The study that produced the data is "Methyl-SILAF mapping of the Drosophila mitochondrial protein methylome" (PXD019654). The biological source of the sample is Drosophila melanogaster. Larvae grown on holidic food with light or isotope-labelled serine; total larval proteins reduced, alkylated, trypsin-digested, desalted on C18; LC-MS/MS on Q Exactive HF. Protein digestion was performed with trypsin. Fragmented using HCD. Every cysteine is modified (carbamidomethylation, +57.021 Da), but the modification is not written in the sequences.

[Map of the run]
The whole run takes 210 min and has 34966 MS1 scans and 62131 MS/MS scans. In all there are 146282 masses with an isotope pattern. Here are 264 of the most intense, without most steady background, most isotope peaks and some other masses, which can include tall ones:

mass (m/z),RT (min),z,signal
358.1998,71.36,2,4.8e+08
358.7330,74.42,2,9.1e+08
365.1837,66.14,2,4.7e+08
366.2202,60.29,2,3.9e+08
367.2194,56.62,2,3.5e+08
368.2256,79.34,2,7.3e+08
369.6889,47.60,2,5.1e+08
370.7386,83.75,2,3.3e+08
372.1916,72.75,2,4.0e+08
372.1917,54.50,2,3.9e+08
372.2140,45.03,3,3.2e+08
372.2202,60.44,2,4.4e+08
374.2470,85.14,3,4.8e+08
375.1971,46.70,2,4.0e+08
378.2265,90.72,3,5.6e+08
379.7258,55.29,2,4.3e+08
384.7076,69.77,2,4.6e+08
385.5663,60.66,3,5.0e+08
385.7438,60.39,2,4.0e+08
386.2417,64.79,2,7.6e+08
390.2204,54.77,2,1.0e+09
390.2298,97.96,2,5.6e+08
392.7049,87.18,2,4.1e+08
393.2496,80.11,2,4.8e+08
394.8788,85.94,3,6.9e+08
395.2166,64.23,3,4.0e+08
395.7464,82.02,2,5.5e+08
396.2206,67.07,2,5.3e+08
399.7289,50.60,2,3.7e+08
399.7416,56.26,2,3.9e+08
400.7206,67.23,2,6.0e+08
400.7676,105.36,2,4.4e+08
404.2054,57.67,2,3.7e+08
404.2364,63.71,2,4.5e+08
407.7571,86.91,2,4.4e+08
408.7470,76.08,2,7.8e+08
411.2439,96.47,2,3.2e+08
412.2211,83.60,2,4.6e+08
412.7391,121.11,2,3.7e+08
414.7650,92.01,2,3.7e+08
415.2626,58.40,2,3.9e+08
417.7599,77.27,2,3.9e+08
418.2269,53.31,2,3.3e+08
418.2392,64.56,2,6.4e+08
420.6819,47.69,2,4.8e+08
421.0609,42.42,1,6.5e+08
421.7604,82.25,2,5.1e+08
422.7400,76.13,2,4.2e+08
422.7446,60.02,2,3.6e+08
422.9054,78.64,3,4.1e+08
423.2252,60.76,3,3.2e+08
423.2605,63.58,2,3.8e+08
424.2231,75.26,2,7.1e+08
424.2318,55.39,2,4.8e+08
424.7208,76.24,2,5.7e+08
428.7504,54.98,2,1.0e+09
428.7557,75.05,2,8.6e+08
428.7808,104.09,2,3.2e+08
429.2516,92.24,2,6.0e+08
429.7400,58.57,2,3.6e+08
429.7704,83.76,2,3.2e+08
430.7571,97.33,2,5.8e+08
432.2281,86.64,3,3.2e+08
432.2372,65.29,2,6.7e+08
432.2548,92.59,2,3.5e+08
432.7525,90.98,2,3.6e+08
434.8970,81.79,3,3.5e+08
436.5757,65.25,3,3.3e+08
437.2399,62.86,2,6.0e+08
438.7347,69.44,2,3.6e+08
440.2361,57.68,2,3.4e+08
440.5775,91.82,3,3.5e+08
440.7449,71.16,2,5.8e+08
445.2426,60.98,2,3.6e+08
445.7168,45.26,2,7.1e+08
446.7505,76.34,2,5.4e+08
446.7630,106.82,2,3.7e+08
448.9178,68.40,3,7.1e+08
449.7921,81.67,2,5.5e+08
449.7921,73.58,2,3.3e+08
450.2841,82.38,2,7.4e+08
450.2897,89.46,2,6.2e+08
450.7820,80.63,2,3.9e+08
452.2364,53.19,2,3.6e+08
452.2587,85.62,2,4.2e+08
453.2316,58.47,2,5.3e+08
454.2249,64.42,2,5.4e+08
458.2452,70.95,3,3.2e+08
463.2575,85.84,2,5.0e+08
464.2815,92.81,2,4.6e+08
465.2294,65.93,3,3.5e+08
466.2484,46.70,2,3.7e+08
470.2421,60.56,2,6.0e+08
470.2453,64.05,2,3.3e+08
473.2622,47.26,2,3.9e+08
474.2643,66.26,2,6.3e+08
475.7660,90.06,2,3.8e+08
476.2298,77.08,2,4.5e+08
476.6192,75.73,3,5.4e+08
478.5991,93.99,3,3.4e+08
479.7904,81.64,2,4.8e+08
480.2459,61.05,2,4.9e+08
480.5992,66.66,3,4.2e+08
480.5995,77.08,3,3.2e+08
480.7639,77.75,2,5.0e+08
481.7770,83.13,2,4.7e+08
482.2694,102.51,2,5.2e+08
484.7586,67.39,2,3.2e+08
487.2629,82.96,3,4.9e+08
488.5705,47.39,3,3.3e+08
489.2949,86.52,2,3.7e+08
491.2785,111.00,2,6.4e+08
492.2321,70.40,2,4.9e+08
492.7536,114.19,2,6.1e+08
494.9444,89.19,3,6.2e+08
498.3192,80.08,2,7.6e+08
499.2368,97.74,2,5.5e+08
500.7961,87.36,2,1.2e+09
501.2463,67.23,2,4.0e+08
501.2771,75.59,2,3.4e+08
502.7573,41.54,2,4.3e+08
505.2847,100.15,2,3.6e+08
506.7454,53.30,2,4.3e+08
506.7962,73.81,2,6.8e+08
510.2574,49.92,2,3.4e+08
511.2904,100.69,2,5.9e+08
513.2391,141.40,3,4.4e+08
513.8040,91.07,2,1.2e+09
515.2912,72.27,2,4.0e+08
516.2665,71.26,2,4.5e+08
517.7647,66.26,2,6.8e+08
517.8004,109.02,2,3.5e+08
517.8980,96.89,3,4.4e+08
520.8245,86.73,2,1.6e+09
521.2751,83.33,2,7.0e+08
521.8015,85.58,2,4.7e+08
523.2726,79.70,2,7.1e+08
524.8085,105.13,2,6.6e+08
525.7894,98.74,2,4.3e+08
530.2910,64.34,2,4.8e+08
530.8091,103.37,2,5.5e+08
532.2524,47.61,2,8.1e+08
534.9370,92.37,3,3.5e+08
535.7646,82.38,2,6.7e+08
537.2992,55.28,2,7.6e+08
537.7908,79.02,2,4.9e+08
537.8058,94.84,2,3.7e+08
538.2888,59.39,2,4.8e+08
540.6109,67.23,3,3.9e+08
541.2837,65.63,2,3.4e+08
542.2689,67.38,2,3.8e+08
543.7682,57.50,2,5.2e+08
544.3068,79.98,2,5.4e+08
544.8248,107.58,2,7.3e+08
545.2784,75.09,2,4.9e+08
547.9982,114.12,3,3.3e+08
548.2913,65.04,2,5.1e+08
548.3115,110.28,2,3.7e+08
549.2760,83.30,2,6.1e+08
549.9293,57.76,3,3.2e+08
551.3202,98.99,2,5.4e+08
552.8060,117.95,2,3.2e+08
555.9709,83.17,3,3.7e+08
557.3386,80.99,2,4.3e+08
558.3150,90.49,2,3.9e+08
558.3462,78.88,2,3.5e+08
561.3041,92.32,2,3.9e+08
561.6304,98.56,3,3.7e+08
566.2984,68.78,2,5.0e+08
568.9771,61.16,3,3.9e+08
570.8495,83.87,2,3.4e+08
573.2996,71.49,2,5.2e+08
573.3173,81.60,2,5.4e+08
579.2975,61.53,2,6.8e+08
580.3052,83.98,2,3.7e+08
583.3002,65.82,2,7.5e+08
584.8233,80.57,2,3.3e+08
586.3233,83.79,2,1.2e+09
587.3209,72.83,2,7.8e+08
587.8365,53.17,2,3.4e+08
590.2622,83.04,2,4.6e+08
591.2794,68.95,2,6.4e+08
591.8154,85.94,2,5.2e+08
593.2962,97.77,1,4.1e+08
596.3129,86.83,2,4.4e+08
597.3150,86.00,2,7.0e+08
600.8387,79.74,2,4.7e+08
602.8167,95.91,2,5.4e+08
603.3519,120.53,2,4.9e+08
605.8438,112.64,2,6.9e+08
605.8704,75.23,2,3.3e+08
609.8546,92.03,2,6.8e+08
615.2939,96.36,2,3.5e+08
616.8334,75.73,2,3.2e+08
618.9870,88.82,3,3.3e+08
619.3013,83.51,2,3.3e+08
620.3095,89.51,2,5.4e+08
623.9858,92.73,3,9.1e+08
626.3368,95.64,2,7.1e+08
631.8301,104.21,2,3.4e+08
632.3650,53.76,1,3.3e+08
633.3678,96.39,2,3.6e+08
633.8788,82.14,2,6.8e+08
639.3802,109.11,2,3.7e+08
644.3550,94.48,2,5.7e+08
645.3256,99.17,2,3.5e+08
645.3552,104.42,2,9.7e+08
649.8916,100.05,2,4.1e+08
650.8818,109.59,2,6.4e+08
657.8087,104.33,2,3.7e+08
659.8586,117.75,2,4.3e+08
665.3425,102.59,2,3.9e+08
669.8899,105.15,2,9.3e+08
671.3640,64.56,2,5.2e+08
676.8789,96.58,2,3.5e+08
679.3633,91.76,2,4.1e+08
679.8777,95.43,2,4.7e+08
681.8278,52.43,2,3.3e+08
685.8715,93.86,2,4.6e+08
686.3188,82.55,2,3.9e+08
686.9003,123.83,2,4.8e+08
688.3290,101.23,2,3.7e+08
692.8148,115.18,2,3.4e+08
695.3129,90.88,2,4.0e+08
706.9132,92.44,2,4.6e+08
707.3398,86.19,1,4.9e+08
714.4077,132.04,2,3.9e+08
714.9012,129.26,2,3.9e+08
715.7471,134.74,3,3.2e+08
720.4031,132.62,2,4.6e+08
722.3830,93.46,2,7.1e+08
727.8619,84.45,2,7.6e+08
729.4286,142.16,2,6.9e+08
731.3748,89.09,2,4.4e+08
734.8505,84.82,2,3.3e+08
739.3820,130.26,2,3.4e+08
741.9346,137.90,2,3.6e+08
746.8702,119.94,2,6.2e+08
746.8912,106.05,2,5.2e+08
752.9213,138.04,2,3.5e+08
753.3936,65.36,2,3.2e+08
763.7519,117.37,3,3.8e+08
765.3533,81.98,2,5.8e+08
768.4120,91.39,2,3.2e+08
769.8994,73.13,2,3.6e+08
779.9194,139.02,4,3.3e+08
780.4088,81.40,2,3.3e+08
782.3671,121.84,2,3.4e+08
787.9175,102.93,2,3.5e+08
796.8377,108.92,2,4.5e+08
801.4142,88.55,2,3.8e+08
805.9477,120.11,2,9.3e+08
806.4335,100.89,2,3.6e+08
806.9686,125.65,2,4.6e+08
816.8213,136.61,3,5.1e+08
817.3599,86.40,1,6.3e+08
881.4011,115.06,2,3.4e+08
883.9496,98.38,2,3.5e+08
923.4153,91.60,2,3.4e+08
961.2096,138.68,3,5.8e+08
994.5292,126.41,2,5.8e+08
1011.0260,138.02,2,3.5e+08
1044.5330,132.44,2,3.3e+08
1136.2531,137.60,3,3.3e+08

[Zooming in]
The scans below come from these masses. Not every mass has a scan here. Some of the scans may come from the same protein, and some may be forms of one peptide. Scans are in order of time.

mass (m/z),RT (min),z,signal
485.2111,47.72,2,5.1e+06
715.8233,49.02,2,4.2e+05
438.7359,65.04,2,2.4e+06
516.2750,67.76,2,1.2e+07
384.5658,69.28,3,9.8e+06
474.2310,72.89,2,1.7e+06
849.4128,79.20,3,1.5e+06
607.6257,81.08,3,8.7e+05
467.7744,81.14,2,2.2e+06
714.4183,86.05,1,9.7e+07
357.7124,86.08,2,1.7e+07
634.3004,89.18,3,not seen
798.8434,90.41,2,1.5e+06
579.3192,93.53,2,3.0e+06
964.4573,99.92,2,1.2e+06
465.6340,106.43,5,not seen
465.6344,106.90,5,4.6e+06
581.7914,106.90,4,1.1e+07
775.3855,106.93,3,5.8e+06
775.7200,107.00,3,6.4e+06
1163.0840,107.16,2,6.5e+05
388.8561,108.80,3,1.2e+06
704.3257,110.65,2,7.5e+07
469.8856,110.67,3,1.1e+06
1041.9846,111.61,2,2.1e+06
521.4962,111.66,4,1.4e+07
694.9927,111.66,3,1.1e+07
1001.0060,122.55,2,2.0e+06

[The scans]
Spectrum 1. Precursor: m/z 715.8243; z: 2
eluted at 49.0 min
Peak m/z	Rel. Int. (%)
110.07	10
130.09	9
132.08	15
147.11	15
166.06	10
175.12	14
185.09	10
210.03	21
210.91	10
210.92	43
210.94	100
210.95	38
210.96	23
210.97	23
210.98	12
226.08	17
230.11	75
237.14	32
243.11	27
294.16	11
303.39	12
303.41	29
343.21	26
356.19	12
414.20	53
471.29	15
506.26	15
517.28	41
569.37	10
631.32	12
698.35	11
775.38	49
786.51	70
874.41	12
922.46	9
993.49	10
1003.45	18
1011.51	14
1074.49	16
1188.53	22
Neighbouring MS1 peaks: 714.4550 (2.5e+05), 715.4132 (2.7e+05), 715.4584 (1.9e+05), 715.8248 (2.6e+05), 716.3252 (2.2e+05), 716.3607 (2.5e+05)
Possible identities:
* NQNAEQDNPCLK: confident, 99%
Source protein: Coiled-coil-helix-coiled-coil-helix domain-containing protein 7 (Dmel\CG4186, Q9VPC2)
Annotated peaks: 130.09 -> y1-NH3; 147.11 -> y1; 226.08 -> b2-NH3; 243.11 -> b2; 517.28 -> y4; 631.32 -> y5; 874.41 -> y7; 1003.45 -> y8; 1074.49 -> y9; 1188.53 -> y10

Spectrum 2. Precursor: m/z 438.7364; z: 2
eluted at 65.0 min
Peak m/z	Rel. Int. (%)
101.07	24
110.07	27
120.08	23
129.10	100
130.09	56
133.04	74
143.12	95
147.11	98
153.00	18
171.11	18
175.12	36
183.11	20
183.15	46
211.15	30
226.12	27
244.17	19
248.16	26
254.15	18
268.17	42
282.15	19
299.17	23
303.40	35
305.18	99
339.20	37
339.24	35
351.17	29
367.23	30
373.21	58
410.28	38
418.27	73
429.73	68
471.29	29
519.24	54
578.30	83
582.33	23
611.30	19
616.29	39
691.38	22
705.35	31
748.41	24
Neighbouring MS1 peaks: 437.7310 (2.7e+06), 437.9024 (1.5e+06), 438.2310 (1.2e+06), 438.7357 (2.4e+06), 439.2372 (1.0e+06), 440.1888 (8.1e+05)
Possible identities:
* QGLCLGTK: confident, 99%
Source protein: Late endosomal/lysosomal adaptor and MAPK and MTOR activator 5 (Lamtor5, O96824)
Annotated peaks: 101.07 -> a1; 129.10 -> y1-H2O; 130.09 -> y1-NH3; 133.04 -> imm C(cam); 147.11 -> y1; 248.16 -> y2; 282.15 -> b3-NH3; 299.17 -> b3; 305.18 -> y3; 418.27 -> y4; 429.73 -> prec-H2O²⁺; 578.30 -> y5; 611.30 -> b6-H2O; 691.38 -> y6; 748.41 -> y7

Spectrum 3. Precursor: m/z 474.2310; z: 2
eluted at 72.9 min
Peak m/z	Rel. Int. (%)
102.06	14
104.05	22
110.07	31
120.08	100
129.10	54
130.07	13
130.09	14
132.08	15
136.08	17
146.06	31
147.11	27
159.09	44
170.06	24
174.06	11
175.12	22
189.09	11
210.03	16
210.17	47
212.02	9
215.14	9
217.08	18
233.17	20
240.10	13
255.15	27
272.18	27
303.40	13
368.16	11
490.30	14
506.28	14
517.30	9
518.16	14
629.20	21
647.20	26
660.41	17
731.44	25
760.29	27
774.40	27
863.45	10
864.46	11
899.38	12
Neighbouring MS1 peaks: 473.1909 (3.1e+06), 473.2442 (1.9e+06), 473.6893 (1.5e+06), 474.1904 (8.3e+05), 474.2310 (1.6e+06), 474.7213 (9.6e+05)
Possible identities:
* (ac)-MEQQLEK: probable, 95%
Source protein: Late endosomal/lysosomal adaptor and MAPK and MTOR activator 5 (Lamtor5, O96824)
Annotated peaks: 102.06 -> imm E; 104.05 -> imm M; 129.10 -> y1-H2O; 130.09 -> y1-NH3; 146.06 -> a1; 147.11 -> y1; 174.06 -> b1; 517.30 -> y4; 774.40 -> y6

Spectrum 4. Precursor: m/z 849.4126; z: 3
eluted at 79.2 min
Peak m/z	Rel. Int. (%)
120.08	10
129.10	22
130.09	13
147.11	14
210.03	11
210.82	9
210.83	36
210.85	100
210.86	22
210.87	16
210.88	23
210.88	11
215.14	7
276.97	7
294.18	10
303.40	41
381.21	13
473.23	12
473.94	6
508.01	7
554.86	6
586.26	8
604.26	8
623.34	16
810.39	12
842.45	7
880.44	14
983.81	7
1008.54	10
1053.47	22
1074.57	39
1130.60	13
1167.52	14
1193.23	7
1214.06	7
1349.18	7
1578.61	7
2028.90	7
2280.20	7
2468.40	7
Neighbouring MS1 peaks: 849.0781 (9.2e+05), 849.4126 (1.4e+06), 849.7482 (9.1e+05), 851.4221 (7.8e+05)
Possible identities:
* PRNQNAEQDNPCLKEQELSFK at M+1: probable, 90%
Source protein: Coiled-coil-helix-coiled-coil-helix domain-containing protein 7 (Dmel\CG4186, Q9VPC2)
Annotated peaks: 120.08 -> imm F; 129.10 -> y1-H2O; 130.09 -> y1-NH3; 147.11 -> y1; 294.18 -> y2; 381.21 -> y3; 623.34 -> y5; 810.39 -> b7; 880.44 -> y7; 1008.54 -> y8; 1053.47 -> b9; 1167.52 -> b10

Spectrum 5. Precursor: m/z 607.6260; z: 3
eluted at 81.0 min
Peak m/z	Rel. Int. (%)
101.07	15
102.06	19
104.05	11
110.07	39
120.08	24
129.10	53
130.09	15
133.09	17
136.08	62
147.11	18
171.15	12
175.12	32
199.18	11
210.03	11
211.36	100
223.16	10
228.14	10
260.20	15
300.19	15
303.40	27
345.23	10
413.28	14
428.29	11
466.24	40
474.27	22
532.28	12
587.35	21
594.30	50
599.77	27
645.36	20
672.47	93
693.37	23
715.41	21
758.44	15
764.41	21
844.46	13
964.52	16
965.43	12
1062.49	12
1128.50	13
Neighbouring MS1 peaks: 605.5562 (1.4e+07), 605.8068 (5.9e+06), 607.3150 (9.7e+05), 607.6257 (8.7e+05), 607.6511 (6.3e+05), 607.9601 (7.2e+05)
Possible identities:
* YPNTDHESLAVQGSFR: probable, 90%
Source protein: Lcp65Ae (Lcp65Ae, P91942)
Annotated peaks: 101.07 -> imm Q; 102.06 -> imm E; 110.07 -> imm H; 120.08 -> imm F; 136.08 -> imm Y; 175.12 -> y1; 466.24 -> y4; 594.30 -> y5; 693.37 -> y6; 764.41 -> y7; 964.52 -> y9; 1128.50 -> b10
Probable second peptide in the scan: LKGAYEEGQEQLEAVR, charge 3, m/z 607.31; its peaks: 345.23 -> y3; 474.27 -> y4; 587.35 -> y5; 715.41 -> y6; 844.46 -> y7

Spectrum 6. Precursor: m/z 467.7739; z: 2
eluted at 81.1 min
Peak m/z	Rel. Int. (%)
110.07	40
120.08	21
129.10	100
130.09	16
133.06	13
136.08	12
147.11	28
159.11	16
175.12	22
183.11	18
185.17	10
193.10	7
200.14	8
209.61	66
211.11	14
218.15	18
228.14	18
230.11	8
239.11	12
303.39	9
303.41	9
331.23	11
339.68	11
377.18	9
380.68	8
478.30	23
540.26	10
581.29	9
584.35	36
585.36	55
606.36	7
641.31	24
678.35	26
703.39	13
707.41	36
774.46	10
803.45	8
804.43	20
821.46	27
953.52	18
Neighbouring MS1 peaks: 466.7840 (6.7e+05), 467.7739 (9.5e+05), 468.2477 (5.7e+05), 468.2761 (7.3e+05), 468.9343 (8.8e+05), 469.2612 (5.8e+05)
Possible identities:
* LNTQFLAK: confident, 99%
Source protein: EG:22E5.5 protein (EG:22E5.5, Q7K7B5)
Annotated peaks: 120.08 -> imm F; 129.10 -> y1-H2O; 130.09 -> y1-NH3; 147.11 -> y1; 200.14 -> a2; 211.11 -> b2-NH3; 218.15 -> y2; 228.14 -> b2; 331.23 -> y3; 377.18 -> internal TQF; 478.30 -> y4; 606.36 -> y5; 707.41 -> y6; 803.45 -> y7-H2O; 804.43 -> y7-NH3; 821.46 -> y7

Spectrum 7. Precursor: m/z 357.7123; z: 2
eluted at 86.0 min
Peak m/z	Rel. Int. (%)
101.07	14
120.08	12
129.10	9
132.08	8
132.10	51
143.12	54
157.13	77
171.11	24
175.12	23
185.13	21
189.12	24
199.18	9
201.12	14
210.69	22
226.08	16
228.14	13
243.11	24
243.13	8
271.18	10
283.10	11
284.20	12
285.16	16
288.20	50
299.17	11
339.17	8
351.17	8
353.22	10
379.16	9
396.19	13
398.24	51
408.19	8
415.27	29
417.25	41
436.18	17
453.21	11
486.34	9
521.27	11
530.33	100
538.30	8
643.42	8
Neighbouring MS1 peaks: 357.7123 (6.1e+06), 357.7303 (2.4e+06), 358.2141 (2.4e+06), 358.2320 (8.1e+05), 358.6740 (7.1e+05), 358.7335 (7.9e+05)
Possible identities:
* IGINQGI: probable, 95%
Source protein: NADH dehydrogenase [ubiquinone] 1 alpha subcomplex subunit 10, mitochondrial (ND-42, P91929)
Annotated peaks: 101.07 -> imm Q; 132.10 -> y1; 143.12 -> a2; 171.11 -> b2; 189.12 -> y2; 284.20 -> b3; 285.16 -> internal GIN; 299.17 -> y3-H2O; 398.24 -> b4

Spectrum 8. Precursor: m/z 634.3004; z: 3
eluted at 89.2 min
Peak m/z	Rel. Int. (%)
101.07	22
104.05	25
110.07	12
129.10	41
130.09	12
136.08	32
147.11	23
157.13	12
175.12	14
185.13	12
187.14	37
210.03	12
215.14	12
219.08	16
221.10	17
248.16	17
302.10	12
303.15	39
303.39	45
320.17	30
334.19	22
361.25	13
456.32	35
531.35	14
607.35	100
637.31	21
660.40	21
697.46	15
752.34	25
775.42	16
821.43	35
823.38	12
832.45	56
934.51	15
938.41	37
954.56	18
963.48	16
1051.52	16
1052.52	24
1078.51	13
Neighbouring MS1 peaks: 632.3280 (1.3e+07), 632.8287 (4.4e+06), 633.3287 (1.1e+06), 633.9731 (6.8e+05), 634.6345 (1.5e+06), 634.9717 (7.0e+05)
Possible identities:
* YRPGYN(deam)ADMGDEGLLTK: confident, 98%
Source protein: NADH dehydrogenase [ubiquinone] 1 alpha subcomplex subunit 10, mitochondrial (ND-42, P91929)
Annotated peaks: 104.05 -> imm M; 129.10 -> y1-H2O; 130.09 -> y1-NH3; 136.08 -> imm Y; 147.11 -> y1; 187.14 -> internal LT-CO; 215.14 -> internal LT; 248.16 -> y2; 302.10 -> internal N(deam)AD; 303.15 -> b2-NH3; 320.17 -> b2; 361.25 -> y3; 456.32 -> y4-H2O; 531.35 -> y5; 637.31 -> b5; 660.40 -> y6; 752.34 -> b6; 775.42 -> y7; 823.38 -> b7; 832.45 -> y8; 938.41 -> b8; 963.48 -> y9; 1078.51 -> y10

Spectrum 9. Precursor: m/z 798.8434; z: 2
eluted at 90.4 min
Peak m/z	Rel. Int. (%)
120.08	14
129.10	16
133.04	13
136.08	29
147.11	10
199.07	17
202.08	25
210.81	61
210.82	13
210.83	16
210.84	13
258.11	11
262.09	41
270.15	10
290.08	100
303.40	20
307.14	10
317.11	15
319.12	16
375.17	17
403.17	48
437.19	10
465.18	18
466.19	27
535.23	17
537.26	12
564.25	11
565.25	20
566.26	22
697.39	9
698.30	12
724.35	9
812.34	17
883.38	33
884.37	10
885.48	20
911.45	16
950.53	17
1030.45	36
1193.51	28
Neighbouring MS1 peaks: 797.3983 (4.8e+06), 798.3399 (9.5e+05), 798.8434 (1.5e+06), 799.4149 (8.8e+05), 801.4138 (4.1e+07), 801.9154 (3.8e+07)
Possible identities:
* CEIYFANYNNCK at M+1: confident, 99%
Source protein: Coiled-coil-helix-coiled-coil-helix domain-containing protein 7 (Dmel\CG4186, Q9VPC2)
Annotated peaks: 120.08 -> imm F; 129.10 -> y1-H2O; 133.04 -> a1; 136.08 -> imm Y; 147.11 -> y1; 262.09 -> a2; 290.08 -> b2; 307.14 -> y2; 375.17 -> a3; 403.17 -> b3; 535.23 -> y4; 698.30 -> y5; 812.34 -> y6; 883.38 -> y7; 1030.45 -> y8; 1193.51 -> y9

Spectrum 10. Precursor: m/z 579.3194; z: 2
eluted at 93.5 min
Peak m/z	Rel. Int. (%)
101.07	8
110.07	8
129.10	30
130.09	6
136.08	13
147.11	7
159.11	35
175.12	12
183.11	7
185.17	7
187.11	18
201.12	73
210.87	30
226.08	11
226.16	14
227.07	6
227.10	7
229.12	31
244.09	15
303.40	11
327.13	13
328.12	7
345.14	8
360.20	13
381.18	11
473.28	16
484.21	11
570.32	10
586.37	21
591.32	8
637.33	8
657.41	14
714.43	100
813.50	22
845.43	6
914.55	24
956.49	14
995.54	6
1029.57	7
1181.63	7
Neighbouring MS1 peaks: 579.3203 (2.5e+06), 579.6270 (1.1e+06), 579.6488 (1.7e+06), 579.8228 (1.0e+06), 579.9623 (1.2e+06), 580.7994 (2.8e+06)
Possible identities:
* QDTVGALLANR: confident, 99%
Source protein: Late endosomal/lysosomal adaptor and MAPK and MTOR activator 5 (Lamtor5, O96824)
Annotated peaks: 101.07 -> a1; 175.12 -> y1; 183.11 -> internal TV-H2O; 201.12 -> internal TV; 226.08 -> b2-H2O; 227.07 -> b2-NH3; 244.09 -> b2; 327.13 -> b3-H2O; 328.12 -> b3-NH3; 345.14 -> b3; 360.20 -> y3; 473.28 -> y4; 484.21 -> b5-NH3; 570.32 -> prec-H2O²⁺; 586.37 -> y5; 657.41 -> y6; 714.43 -> y7; 813.50 -> y8; 914.55 -> y9; 1029.57 -> y10

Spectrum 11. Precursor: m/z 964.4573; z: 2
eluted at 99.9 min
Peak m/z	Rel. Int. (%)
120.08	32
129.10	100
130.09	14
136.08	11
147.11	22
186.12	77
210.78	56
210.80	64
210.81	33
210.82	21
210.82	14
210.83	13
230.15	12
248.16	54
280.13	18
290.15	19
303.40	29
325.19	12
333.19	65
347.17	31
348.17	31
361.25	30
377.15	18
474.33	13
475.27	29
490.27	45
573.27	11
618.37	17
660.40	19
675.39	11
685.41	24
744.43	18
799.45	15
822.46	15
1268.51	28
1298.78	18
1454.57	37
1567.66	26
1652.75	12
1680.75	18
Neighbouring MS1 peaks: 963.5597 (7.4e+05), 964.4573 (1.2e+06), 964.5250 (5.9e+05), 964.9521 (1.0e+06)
Possible identities:
* (fo)-YRPGYNADMGDEGLLTK: unlikely, 35%
* another sequence or form: likely, 65%
Source protein: NADH dehydrogenase [ubiquinone] 1 alpha subcomplex subunit 10, mitochondrial (ND-42, P91929), if the peptide is right
Annotated peaks: 129.10 -> y1-H2O; 130.09 -> y1-NH3; 136.08 -> imm Y; 147.11 -> y1; 230.15 -> y2-H2O; 248.16 -> y2; 348.17 -> b2; 361.25 -> y3; 474.33 -> y4; 660.40 -> y6; 1268.51 -> b11; 1454.57 -> b13; 1567.66 -> b14; 1652.75 -> a15; 1680.75 -> b15

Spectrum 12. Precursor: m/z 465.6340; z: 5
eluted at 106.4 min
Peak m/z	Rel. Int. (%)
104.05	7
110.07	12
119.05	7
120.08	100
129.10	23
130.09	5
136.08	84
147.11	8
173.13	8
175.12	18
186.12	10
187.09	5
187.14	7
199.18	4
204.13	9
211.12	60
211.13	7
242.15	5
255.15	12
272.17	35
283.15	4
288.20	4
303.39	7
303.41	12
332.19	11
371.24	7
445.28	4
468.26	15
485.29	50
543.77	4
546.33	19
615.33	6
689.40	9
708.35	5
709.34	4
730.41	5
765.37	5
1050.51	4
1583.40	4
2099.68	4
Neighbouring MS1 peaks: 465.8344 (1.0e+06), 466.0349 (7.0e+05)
Possible identities:
* IKYCHEKPDLMNYFNVPR: probable, 90%
Source protein: NADH dehydrogenase [ubiquinone] 1 alpha subcomplex subunit 10, mitochondrial (ND-42, P91929)
Annotated peaks: 104.05 -> imm M; 110.07 -> imm H; 120.08 -> imm F; 136.08 -> imm Y; 175.12 -> y1; 186.12 -> y3²⁺; 255.15 -> y2-NH3; 272.17 -> y2; 283.15 -> b4²⁺; 371.24 -> y3; 468.26 -> y4-NH3; 485.29 -> y4; 615.33 -> y5-NH3; 708.35 -> b11²⁺; 765.37 -> b12²⁺

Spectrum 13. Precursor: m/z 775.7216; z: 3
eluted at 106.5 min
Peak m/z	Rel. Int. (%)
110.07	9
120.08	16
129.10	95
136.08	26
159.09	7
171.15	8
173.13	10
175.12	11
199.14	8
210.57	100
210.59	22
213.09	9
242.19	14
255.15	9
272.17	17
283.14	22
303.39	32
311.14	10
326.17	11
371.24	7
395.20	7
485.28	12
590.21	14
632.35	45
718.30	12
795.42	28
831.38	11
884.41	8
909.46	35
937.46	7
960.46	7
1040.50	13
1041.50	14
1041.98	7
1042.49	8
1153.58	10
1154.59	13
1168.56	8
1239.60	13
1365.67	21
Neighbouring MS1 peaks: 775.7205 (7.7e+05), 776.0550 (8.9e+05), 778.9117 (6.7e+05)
Possible identities:
* IKYCHEKPDLMNYFNVPR at M+1: confident, 99%
Source protein: NADH dehydrogenase [ubiquinone] 1 alpha subcomplex subunit 10, mitochondrial (ND-42, P91929)
Annotated peaks: 110.07 -> imm H; 120.08 -> imm F; 136.08 -> imm Y; 175.12 -> y1; 213.09 -> internal PD; 242.19 -> b2; 255.15 -> y2-NH3; 272.17 -> y2; 283.14 -> b4²⁺; 311.14 -> internal YF; 326.17 -> internal PDL; 371.24 -> y3; 395.20 -> internal HEK; 485.28 -> y4; 590.21 -> internal YCHE; 632.35 -> y5; 795.42 -> y6; 831.38 -> b6; 909.46 -> y7; 960.46 -> y15²⁺; 1040.50 -> y8; 1041.50 -> y8 M+1; 1041.98 -> y16²⁺; 1153.58 -> y9; 1154.59 -> y9 M+1; 1365.67 -> y11

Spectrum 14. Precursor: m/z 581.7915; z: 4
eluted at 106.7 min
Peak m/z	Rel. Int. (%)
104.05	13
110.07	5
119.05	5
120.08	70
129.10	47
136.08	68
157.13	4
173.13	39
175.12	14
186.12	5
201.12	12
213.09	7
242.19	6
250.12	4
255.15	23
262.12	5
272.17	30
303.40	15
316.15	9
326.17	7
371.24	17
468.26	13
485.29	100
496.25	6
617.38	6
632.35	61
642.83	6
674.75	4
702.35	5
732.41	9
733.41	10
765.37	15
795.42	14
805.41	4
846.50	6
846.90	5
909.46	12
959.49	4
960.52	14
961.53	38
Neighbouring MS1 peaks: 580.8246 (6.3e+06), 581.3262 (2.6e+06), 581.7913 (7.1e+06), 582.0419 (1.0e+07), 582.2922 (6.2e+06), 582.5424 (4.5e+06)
Same neutral mass as scan 12, in a different charge state and at about the same time. The peaks in common include scan 12's b12²⁺, y1, y2, y3, y3²⁺ and y4.
Possible identities:
* IKYCHEKPDLMNYFNVPR: confident, 98%
Source protein: NADH dehydrogenase [ubiquinone] 1 alpha subcomplex subunit 10, mitochondrial (ND-42, P91929)
Annotated peaks: 104.05 -> imm M; 110.07 -> imm H; 120.08 -> imm F; 136.08 -> imm Y; 175.12 -> y1; 186.12 -> y3²⁺; 213.09 -> internal PD; 242.19 -> b2; 255.15 -> y2-NH3; 262.12 -> internal FN; 272.17 -> y2; 326.17 -> internal PDL; 371.24 -> y3; 468.26 -> y4-NH3; 485.29 -> y4; 632.35 -> y5; 642.83 -> b10²⁺; 702.35 -> b5; 765.37 -> b12²⁺; 795.42 -> y6; 846.90 -> b13²⁺; 909.46 -> y7

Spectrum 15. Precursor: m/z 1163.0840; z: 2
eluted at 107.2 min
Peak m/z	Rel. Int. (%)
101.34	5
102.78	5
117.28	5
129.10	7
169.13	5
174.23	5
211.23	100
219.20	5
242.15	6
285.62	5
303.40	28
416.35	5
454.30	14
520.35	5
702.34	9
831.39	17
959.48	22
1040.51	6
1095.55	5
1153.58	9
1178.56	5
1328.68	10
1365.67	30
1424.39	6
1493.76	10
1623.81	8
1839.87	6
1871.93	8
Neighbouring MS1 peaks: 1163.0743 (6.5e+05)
Possible identities:
* IKYCHEKPDLMNYFNVPR at M+1: probable, 90%
Source protein: NADH dehydrogenase [ubiquinone] 1 alpha subcomplex subunit 10, mitochondrial (ND-42, P91929)
Annotated peaks: 702.34 -> b5; 831.39 -> b6; 959.48 -> b7; 1040.51 -> y8; 1153.58 -> y9; 1365.67 -> y11; 1493.76 -> y12; 1839.87 -> b14

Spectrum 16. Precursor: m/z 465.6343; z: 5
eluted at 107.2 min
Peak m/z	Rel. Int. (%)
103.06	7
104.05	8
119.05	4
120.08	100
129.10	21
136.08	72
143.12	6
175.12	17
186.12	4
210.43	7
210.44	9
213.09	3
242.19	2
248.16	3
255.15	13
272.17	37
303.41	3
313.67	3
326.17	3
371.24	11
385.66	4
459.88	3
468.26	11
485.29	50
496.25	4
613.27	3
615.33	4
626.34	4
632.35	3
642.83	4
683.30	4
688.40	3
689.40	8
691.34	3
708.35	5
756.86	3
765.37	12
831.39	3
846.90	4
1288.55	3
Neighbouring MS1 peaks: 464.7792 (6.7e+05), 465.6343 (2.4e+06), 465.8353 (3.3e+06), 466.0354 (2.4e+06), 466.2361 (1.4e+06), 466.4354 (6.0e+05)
Same precursor as scan 12. The peaks in common include that scan's b11²⁺, b12²⁺, y1, y2, y3, y3²⁺ and y4.
Possible identities:
* IKYCHEKPDLMNYFNVPR: confident, 98%
Source protein: NADH dehydrogenase [ubiquinone] 1 alpha subcomplex subunit 10, mitochondrial (ND-42, P91929)
Annotated peaks: 104.05 -> imm M; 120.08 -> imm F; 136.08 -> imm Y; 175.12 -> y1; 186.12 -> y3²⁺; 213.09 -> internal PD; 242.19 -> b2; 255.15 -> y2-NH3; 272.17 -> y2; 326.17 -> internal PDL; 371.24 -> y3; 468.26 -> y4-NH3; 485.29 -> y4; 615.33 -> y5-NH3; 642.83 -> b10²⁺; 708.35 -> b11²⁺; 756.86 -> b12-NH3²⁺; 765.37 -> b12²⁺; 831.39 -> b6; 846.90 -> b13²⁺

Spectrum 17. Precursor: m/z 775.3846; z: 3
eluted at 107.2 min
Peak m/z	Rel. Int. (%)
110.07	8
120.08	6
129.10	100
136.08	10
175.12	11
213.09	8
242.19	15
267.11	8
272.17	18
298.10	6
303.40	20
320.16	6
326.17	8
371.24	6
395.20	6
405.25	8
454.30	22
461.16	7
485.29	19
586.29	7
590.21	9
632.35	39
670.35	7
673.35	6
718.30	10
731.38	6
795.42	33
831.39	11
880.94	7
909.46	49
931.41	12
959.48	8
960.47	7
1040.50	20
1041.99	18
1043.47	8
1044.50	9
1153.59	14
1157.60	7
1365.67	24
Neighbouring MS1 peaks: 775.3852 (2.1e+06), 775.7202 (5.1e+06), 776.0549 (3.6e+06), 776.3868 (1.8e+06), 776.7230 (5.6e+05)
The same neutral mass as scan 12, at another charge. The peaks in common include scan 12's y1, y2, y3 and y4.
Possible identities:
* IKYCHEKPDLMNYFNVPR: confident, 99%
Source protein: NADH dehydrogenase [ubiquinone] 1 alpha subcomplex subunit 10, mitochondrial (ND-42, P91929)
Annotated peaks: 110.07 -> imm H; 120.08 -> imm F; 136.08 -> imm Y; 175.12 -> y1; 213.09 -> internal PD; 242.19 -> b2; 267.11 -> internal HE; 272.17 -> y2; 298.10 -> internal CH; 326.17 -> internal PDL; 371.24 -> y3; 395.20 -> internal HEK; 405.25 -> b3; 461.16 -> internal YCH; 485.29 -> y4; 586.29 -> b9²⁺; 590.21 -> internal YCHE; 632.35 -> y5; 795.42 -> y6; 831.39 -> b6; 909.46 -> y7; 959.48 -> b7; 1040.50 -> y8; 1041.99 -> y16²⁺; 1153.59 -> y9; 1365.67 -> y11

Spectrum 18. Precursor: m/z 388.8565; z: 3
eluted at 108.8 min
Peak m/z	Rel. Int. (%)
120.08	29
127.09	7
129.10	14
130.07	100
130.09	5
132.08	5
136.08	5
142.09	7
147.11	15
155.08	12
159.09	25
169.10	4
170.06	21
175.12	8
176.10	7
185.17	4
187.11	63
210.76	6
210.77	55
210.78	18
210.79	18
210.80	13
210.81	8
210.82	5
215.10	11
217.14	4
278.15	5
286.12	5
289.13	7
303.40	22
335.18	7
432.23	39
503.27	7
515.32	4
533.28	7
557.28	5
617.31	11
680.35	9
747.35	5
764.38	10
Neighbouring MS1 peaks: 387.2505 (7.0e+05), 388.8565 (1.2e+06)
Possible identities:
* DVWFNAPGMK: confident, 99%
Source protein: NADH dehydrogenase [ubiquinone] 1 alpha subcomplex subunit 10, mitochondrial (ND-42, P91929)
Annotated peaks: 120.08 -> imm F; 129.10 -> y1-H2O; 130.09 -> y1-NH3; 147.11 -> y1; 159.09 -> imm W; 187.11 -> a2; 215.10 -> b2; 278.15 -> y2; 286.12 -> internal PGM; 335.18 -> y3; 432.23 -> y4; 503.27 -> y5; 617.31 -> y6; 747.35 -> y7-NH3; 764.38 -> y7

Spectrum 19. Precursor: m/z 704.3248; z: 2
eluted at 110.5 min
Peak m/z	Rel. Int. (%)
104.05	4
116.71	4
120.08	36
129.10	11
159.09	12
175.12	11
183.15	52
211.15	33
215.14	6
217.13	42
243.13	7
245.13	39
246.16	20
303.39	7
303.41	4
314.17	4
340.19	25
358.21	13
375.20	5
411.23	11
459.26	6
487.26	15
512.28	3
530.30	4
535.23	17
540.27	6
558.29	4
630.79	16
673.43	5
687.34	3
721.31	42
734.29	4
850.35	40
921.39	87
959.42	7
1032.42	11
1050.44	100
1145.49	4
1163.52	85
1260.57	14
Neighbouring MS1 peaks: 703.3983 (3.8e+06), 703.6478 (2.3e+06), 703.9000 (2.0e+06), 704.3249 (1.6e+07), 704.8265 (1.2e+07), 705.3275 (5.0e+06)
Possible identities:
* FPLEAEWCEAR: confident, 99%
Source protein: NADH dehydrogenase [ubiquinone] 1 alpha subcomplex subunit 10, mitochondrial (ND-42, P91929)
Annotated peaks: 120.08 -> imm F; 159.09 -> imm W; 175.12 -> y1; 183.15 -> internal PL-CO; 211.15 -> internal PL; 215.14 -> internal LE-CO; 217.13 -> a2; 243.13 -> internal LE; 245.13 -> b2; 246.16 -> y2; 314.17 -> internal LEA; 340.19 -> internal PLE; 358.21 -> b3; 375.20 -> y3; 411.23 -> internal PLEA; 459.26 -> a4; 487.26 -> b4; 530.30 -> a5; 535.23 -> y4; 540.27 -> internal PLEAE; 558.29 -> b5; 630.79 -> y10²⁺; 687.34 -> b6; 721.31 -> y5; 850.35 -> y6; 921.39 -> y7; 1032.42 -> y8-H2O; 1050.44 -> y8; 1163.52 -> y9; 1260.57 -> y10

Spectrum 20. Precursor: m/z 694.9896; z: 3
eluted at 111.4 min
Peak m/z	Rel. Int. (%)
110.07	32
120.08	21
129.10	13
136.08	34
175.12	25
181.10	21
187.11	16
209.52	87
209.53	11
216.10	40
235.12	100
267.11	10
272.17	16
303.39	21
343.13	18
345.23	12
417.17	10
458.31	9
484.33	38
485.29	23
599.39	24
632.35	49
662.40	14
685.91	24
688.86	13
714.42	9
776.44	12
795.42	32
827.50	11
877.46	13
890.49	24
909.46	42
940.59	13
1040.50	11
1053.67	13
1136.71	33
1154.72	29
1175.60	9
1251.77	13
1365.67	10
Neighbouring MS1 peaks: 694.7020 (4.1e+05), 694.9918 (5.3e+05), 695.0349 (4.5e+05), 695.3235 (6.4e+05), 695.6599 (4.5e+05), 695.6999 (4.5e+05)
Against scan 17, the neutral mass is about 241.18 Da lighter. The peaks in common include that scan's y1, y2, y4, y5, y6, y7, y8 and y11.
Possible identities:
* YCHEKPDLMNYFNVPR: confident, 99%
Source protein: NADH dehydrogenase [ubiquinone] 1 alpha subcomplex subunit 10, mitochondrial (ND-42, P91929)
Annotated peaks: 110.07 -> imm H; 120.08 -> imm F; 136.08 -> imm Y; 175.12 -> y1; 272.17 -> y2; 485.29 -> y4; 632.35 -> y5; 795.42 -> y6; 909.46 -> y7; 1040.50 -> y8; 1365.67 -> y11

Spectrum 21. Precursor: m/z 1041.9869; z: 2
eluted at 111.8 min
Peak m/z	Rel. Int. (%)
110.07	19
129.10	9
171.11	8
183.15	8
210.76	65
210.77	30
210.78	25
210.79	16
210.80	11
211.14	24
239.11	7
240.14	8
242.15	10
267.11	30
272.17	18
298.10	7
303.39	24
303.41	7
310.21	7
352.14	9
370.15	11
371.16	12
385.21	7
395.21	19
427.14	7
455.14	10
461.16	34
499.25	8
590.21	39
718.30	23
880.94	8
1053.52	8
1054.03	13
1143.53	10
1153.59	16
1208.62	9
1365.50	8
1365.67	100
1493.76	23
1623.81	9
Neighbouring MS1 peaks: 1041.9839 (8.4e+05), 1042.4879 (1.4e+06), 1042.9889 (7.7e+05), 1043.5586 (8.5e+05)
Relative to scan 17, this peptide measures about 241.17 Da lighter. Recurring here: that scan's y2, y9 and y11. Moved by the same mass: that scan's b6 to 590.21 (b4 here), b7 to 718.30 (b5 here).
Possible identities:
* YCHEKPDLMNYFNVPR: probable, 90%
Source protein: NADH dehydrogenase [ubiquinone] 1 alpha subcomplex subunit 10, mitochondrial (ND-42, P91929)
Annotated peaks: 110.07 -> imm H; 272.17 -> y2; 395.21 -> internal HEK; 427.14 -> internal CHE; 461.16 -> b3; 590.21 -> b4; 718.30 -> b5; 1153.59 -> y9; 1365.67 -> y11; 1493.76 -> y12

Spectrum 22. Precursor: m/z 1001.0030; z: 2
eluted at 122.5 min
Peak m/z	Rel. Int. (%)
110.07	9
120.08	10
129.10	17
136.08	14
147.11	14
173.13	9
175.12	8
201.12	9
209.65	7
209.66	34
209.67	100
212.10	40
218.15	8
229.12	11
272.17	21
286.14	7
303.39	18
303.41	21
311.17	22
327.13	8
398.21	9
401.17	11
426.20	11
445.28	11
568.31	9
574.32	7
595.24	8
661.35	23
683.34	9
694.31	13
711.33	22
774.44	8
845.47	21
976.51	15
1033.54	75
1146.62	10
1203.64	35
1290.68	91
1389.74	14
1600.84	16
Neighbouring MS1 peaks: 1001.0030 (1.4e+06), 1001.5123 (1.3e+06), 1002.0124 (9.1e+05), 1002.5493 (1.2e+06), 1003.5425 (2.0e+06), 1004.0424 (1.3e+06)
Possible identities:
* GDIDPNVSGIGMAISEQVAK: confident, 99%
Source protein: Late endosomal/lysosomal adaptor and MAPK and MTOR activator 5 (Lamtor5, O96824)
Annotated peaks: 129.10 -> y1-H2O; 147.11 -> y1; 201.12 -> y2-NH3; 212.10 -> internal PN; 218.15 -> y2; 229.12 -> internal DI; 286.14 -> b3; 311.17 -> internal PNV; 327.13 -> internal DPN; 398.21 -> internal PNVS; 401.17 -> b4; 426.20 -> internal DPNV; 445.28 -> y4; 568.31 -> internal PNVSGI; 574.32 -> y5; 595.24 -> b6-NH3; 661.35 -> y6; 683.34 -> a7; 694.31 -> b7-NH3; 711.33 -> b7; 774.44 -> y7; 845.47 -> y8; 976.51 -> y9; 1033.54 -> y10; 1146.62 -> y11; 1203.64 -> y12; 1290.68 -> y13; 1389.74 -> y14; 1600.84 -> y16

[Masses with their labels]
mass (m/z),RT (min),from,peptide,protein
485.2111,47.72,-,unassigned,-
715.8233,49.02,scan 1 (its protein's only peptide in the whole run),NQNAEQDNPCLK,Coiled-coil-helix-coiled-coil-helix domain-containing protein 7 (Q9VPC2) (rests on one peptide)
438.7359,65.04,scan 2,QGLCLGTK,Lamtor5
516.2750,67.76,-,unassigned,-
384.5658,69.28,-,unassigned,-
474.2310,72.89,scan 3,(ac)-MEQQLEK,Lamtor5
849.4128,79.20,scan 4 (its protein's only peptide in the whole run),PRNQNAEQDNPCLKEQELSFK at M+1,Coiled-coil-helix-coiled-coil-helix domain-containing protein 7 (Q9VPC2) (rests on one peptide)
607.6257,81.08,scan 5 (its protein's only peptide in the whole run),YPNTDHESLAVQGSFR,Lcp65Ae (rests on one peptide)
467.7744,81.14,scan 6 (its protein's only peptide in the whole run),LNTQFLAK,EG:22E5.5 (rests on one peptide)
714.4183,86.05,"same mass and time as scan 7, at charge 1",IGINQGI,ND-42
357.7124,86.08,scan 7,IGINQGI,ND-42
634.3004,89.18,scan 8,YRPGYN(deam)ADMGDEGLLTK,ND-42
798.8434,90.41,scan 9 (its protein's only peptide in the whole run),CEIYFANYNNCK at M+1,Coiled-coil-helix-coiled-coil-helix domain-containing protein 7 (Q9VPC2) (rests on one peptide)
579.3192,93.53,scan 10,QDTVGALLANR,Lamtor5
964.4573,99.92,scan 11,(fo)-YRPGYNADMGDEGLLTK (only a guess),"ND-42, if the peptide is right"
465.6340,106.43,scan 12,IKYCHEKPDLMNYFNVPR,ND-42
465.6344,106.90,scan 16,IKYCHEKPDLMNYFNVPR,ND-42
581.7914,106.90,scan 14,IKYCHEKPDLMNYFNVPR,ND-42
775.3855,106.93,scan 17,IKYCHEKPDLMNYFNVPR,ND-42
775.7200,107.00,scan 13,IKYCHEKPDLMNYFNVPR at M+1,ND-42
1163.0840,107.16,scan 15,IKYCHEKPDLMNYFNVPR at M+1,ND-42
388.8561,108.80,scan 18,DVWFNAPGMK,ND-42
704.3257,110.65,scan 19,FPLEAEWCEAR,ND-42
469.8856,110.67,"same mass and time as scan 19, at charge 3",FPLEAEWCEAR,ND-42
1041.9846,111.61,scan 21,YCHEKPDLMNYFNVPR,ND-42
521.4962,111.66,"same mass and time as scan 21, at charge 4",YCHEKPDLMNYFNVPR,ND-42
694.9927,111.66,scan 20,YCHEKPDLMNYFNVPR,ND-42
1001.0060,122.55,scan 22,GDIDPNVSGIGMAISEQVAK,Lamtor5

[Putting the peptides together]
- Scans 1, 4 and 9: 3 peptides of Coiled-coil-helix-coiled-coil-helix domain-containing protein 7 (Dmel\CG4186, Q9VPC2). These scans cover residues 2-22 and 34-45 of its 85 residues.
- Scans 2, 3, 10 and 22: 4 peptides of Late endosomal/lysosomal adaptor and MAPK and MTOR activator 5 (Lamtor5, O96824). These scans cover residues 1-7 and 16-54 of its 100 residues.
- Scans 7, 8, 12, 13, 14, 15, 16, 17, 18, 19, 20 and 21: 6 peptides of NADH dehydrogenase [ubiquinone] 1 alpha subcomplex subunit 10, mitochondrial (ND-42, P91929). These scans cover residues 326-354, 372-398 and 401-407 of its 407 residues. Scan 11 may belong here too.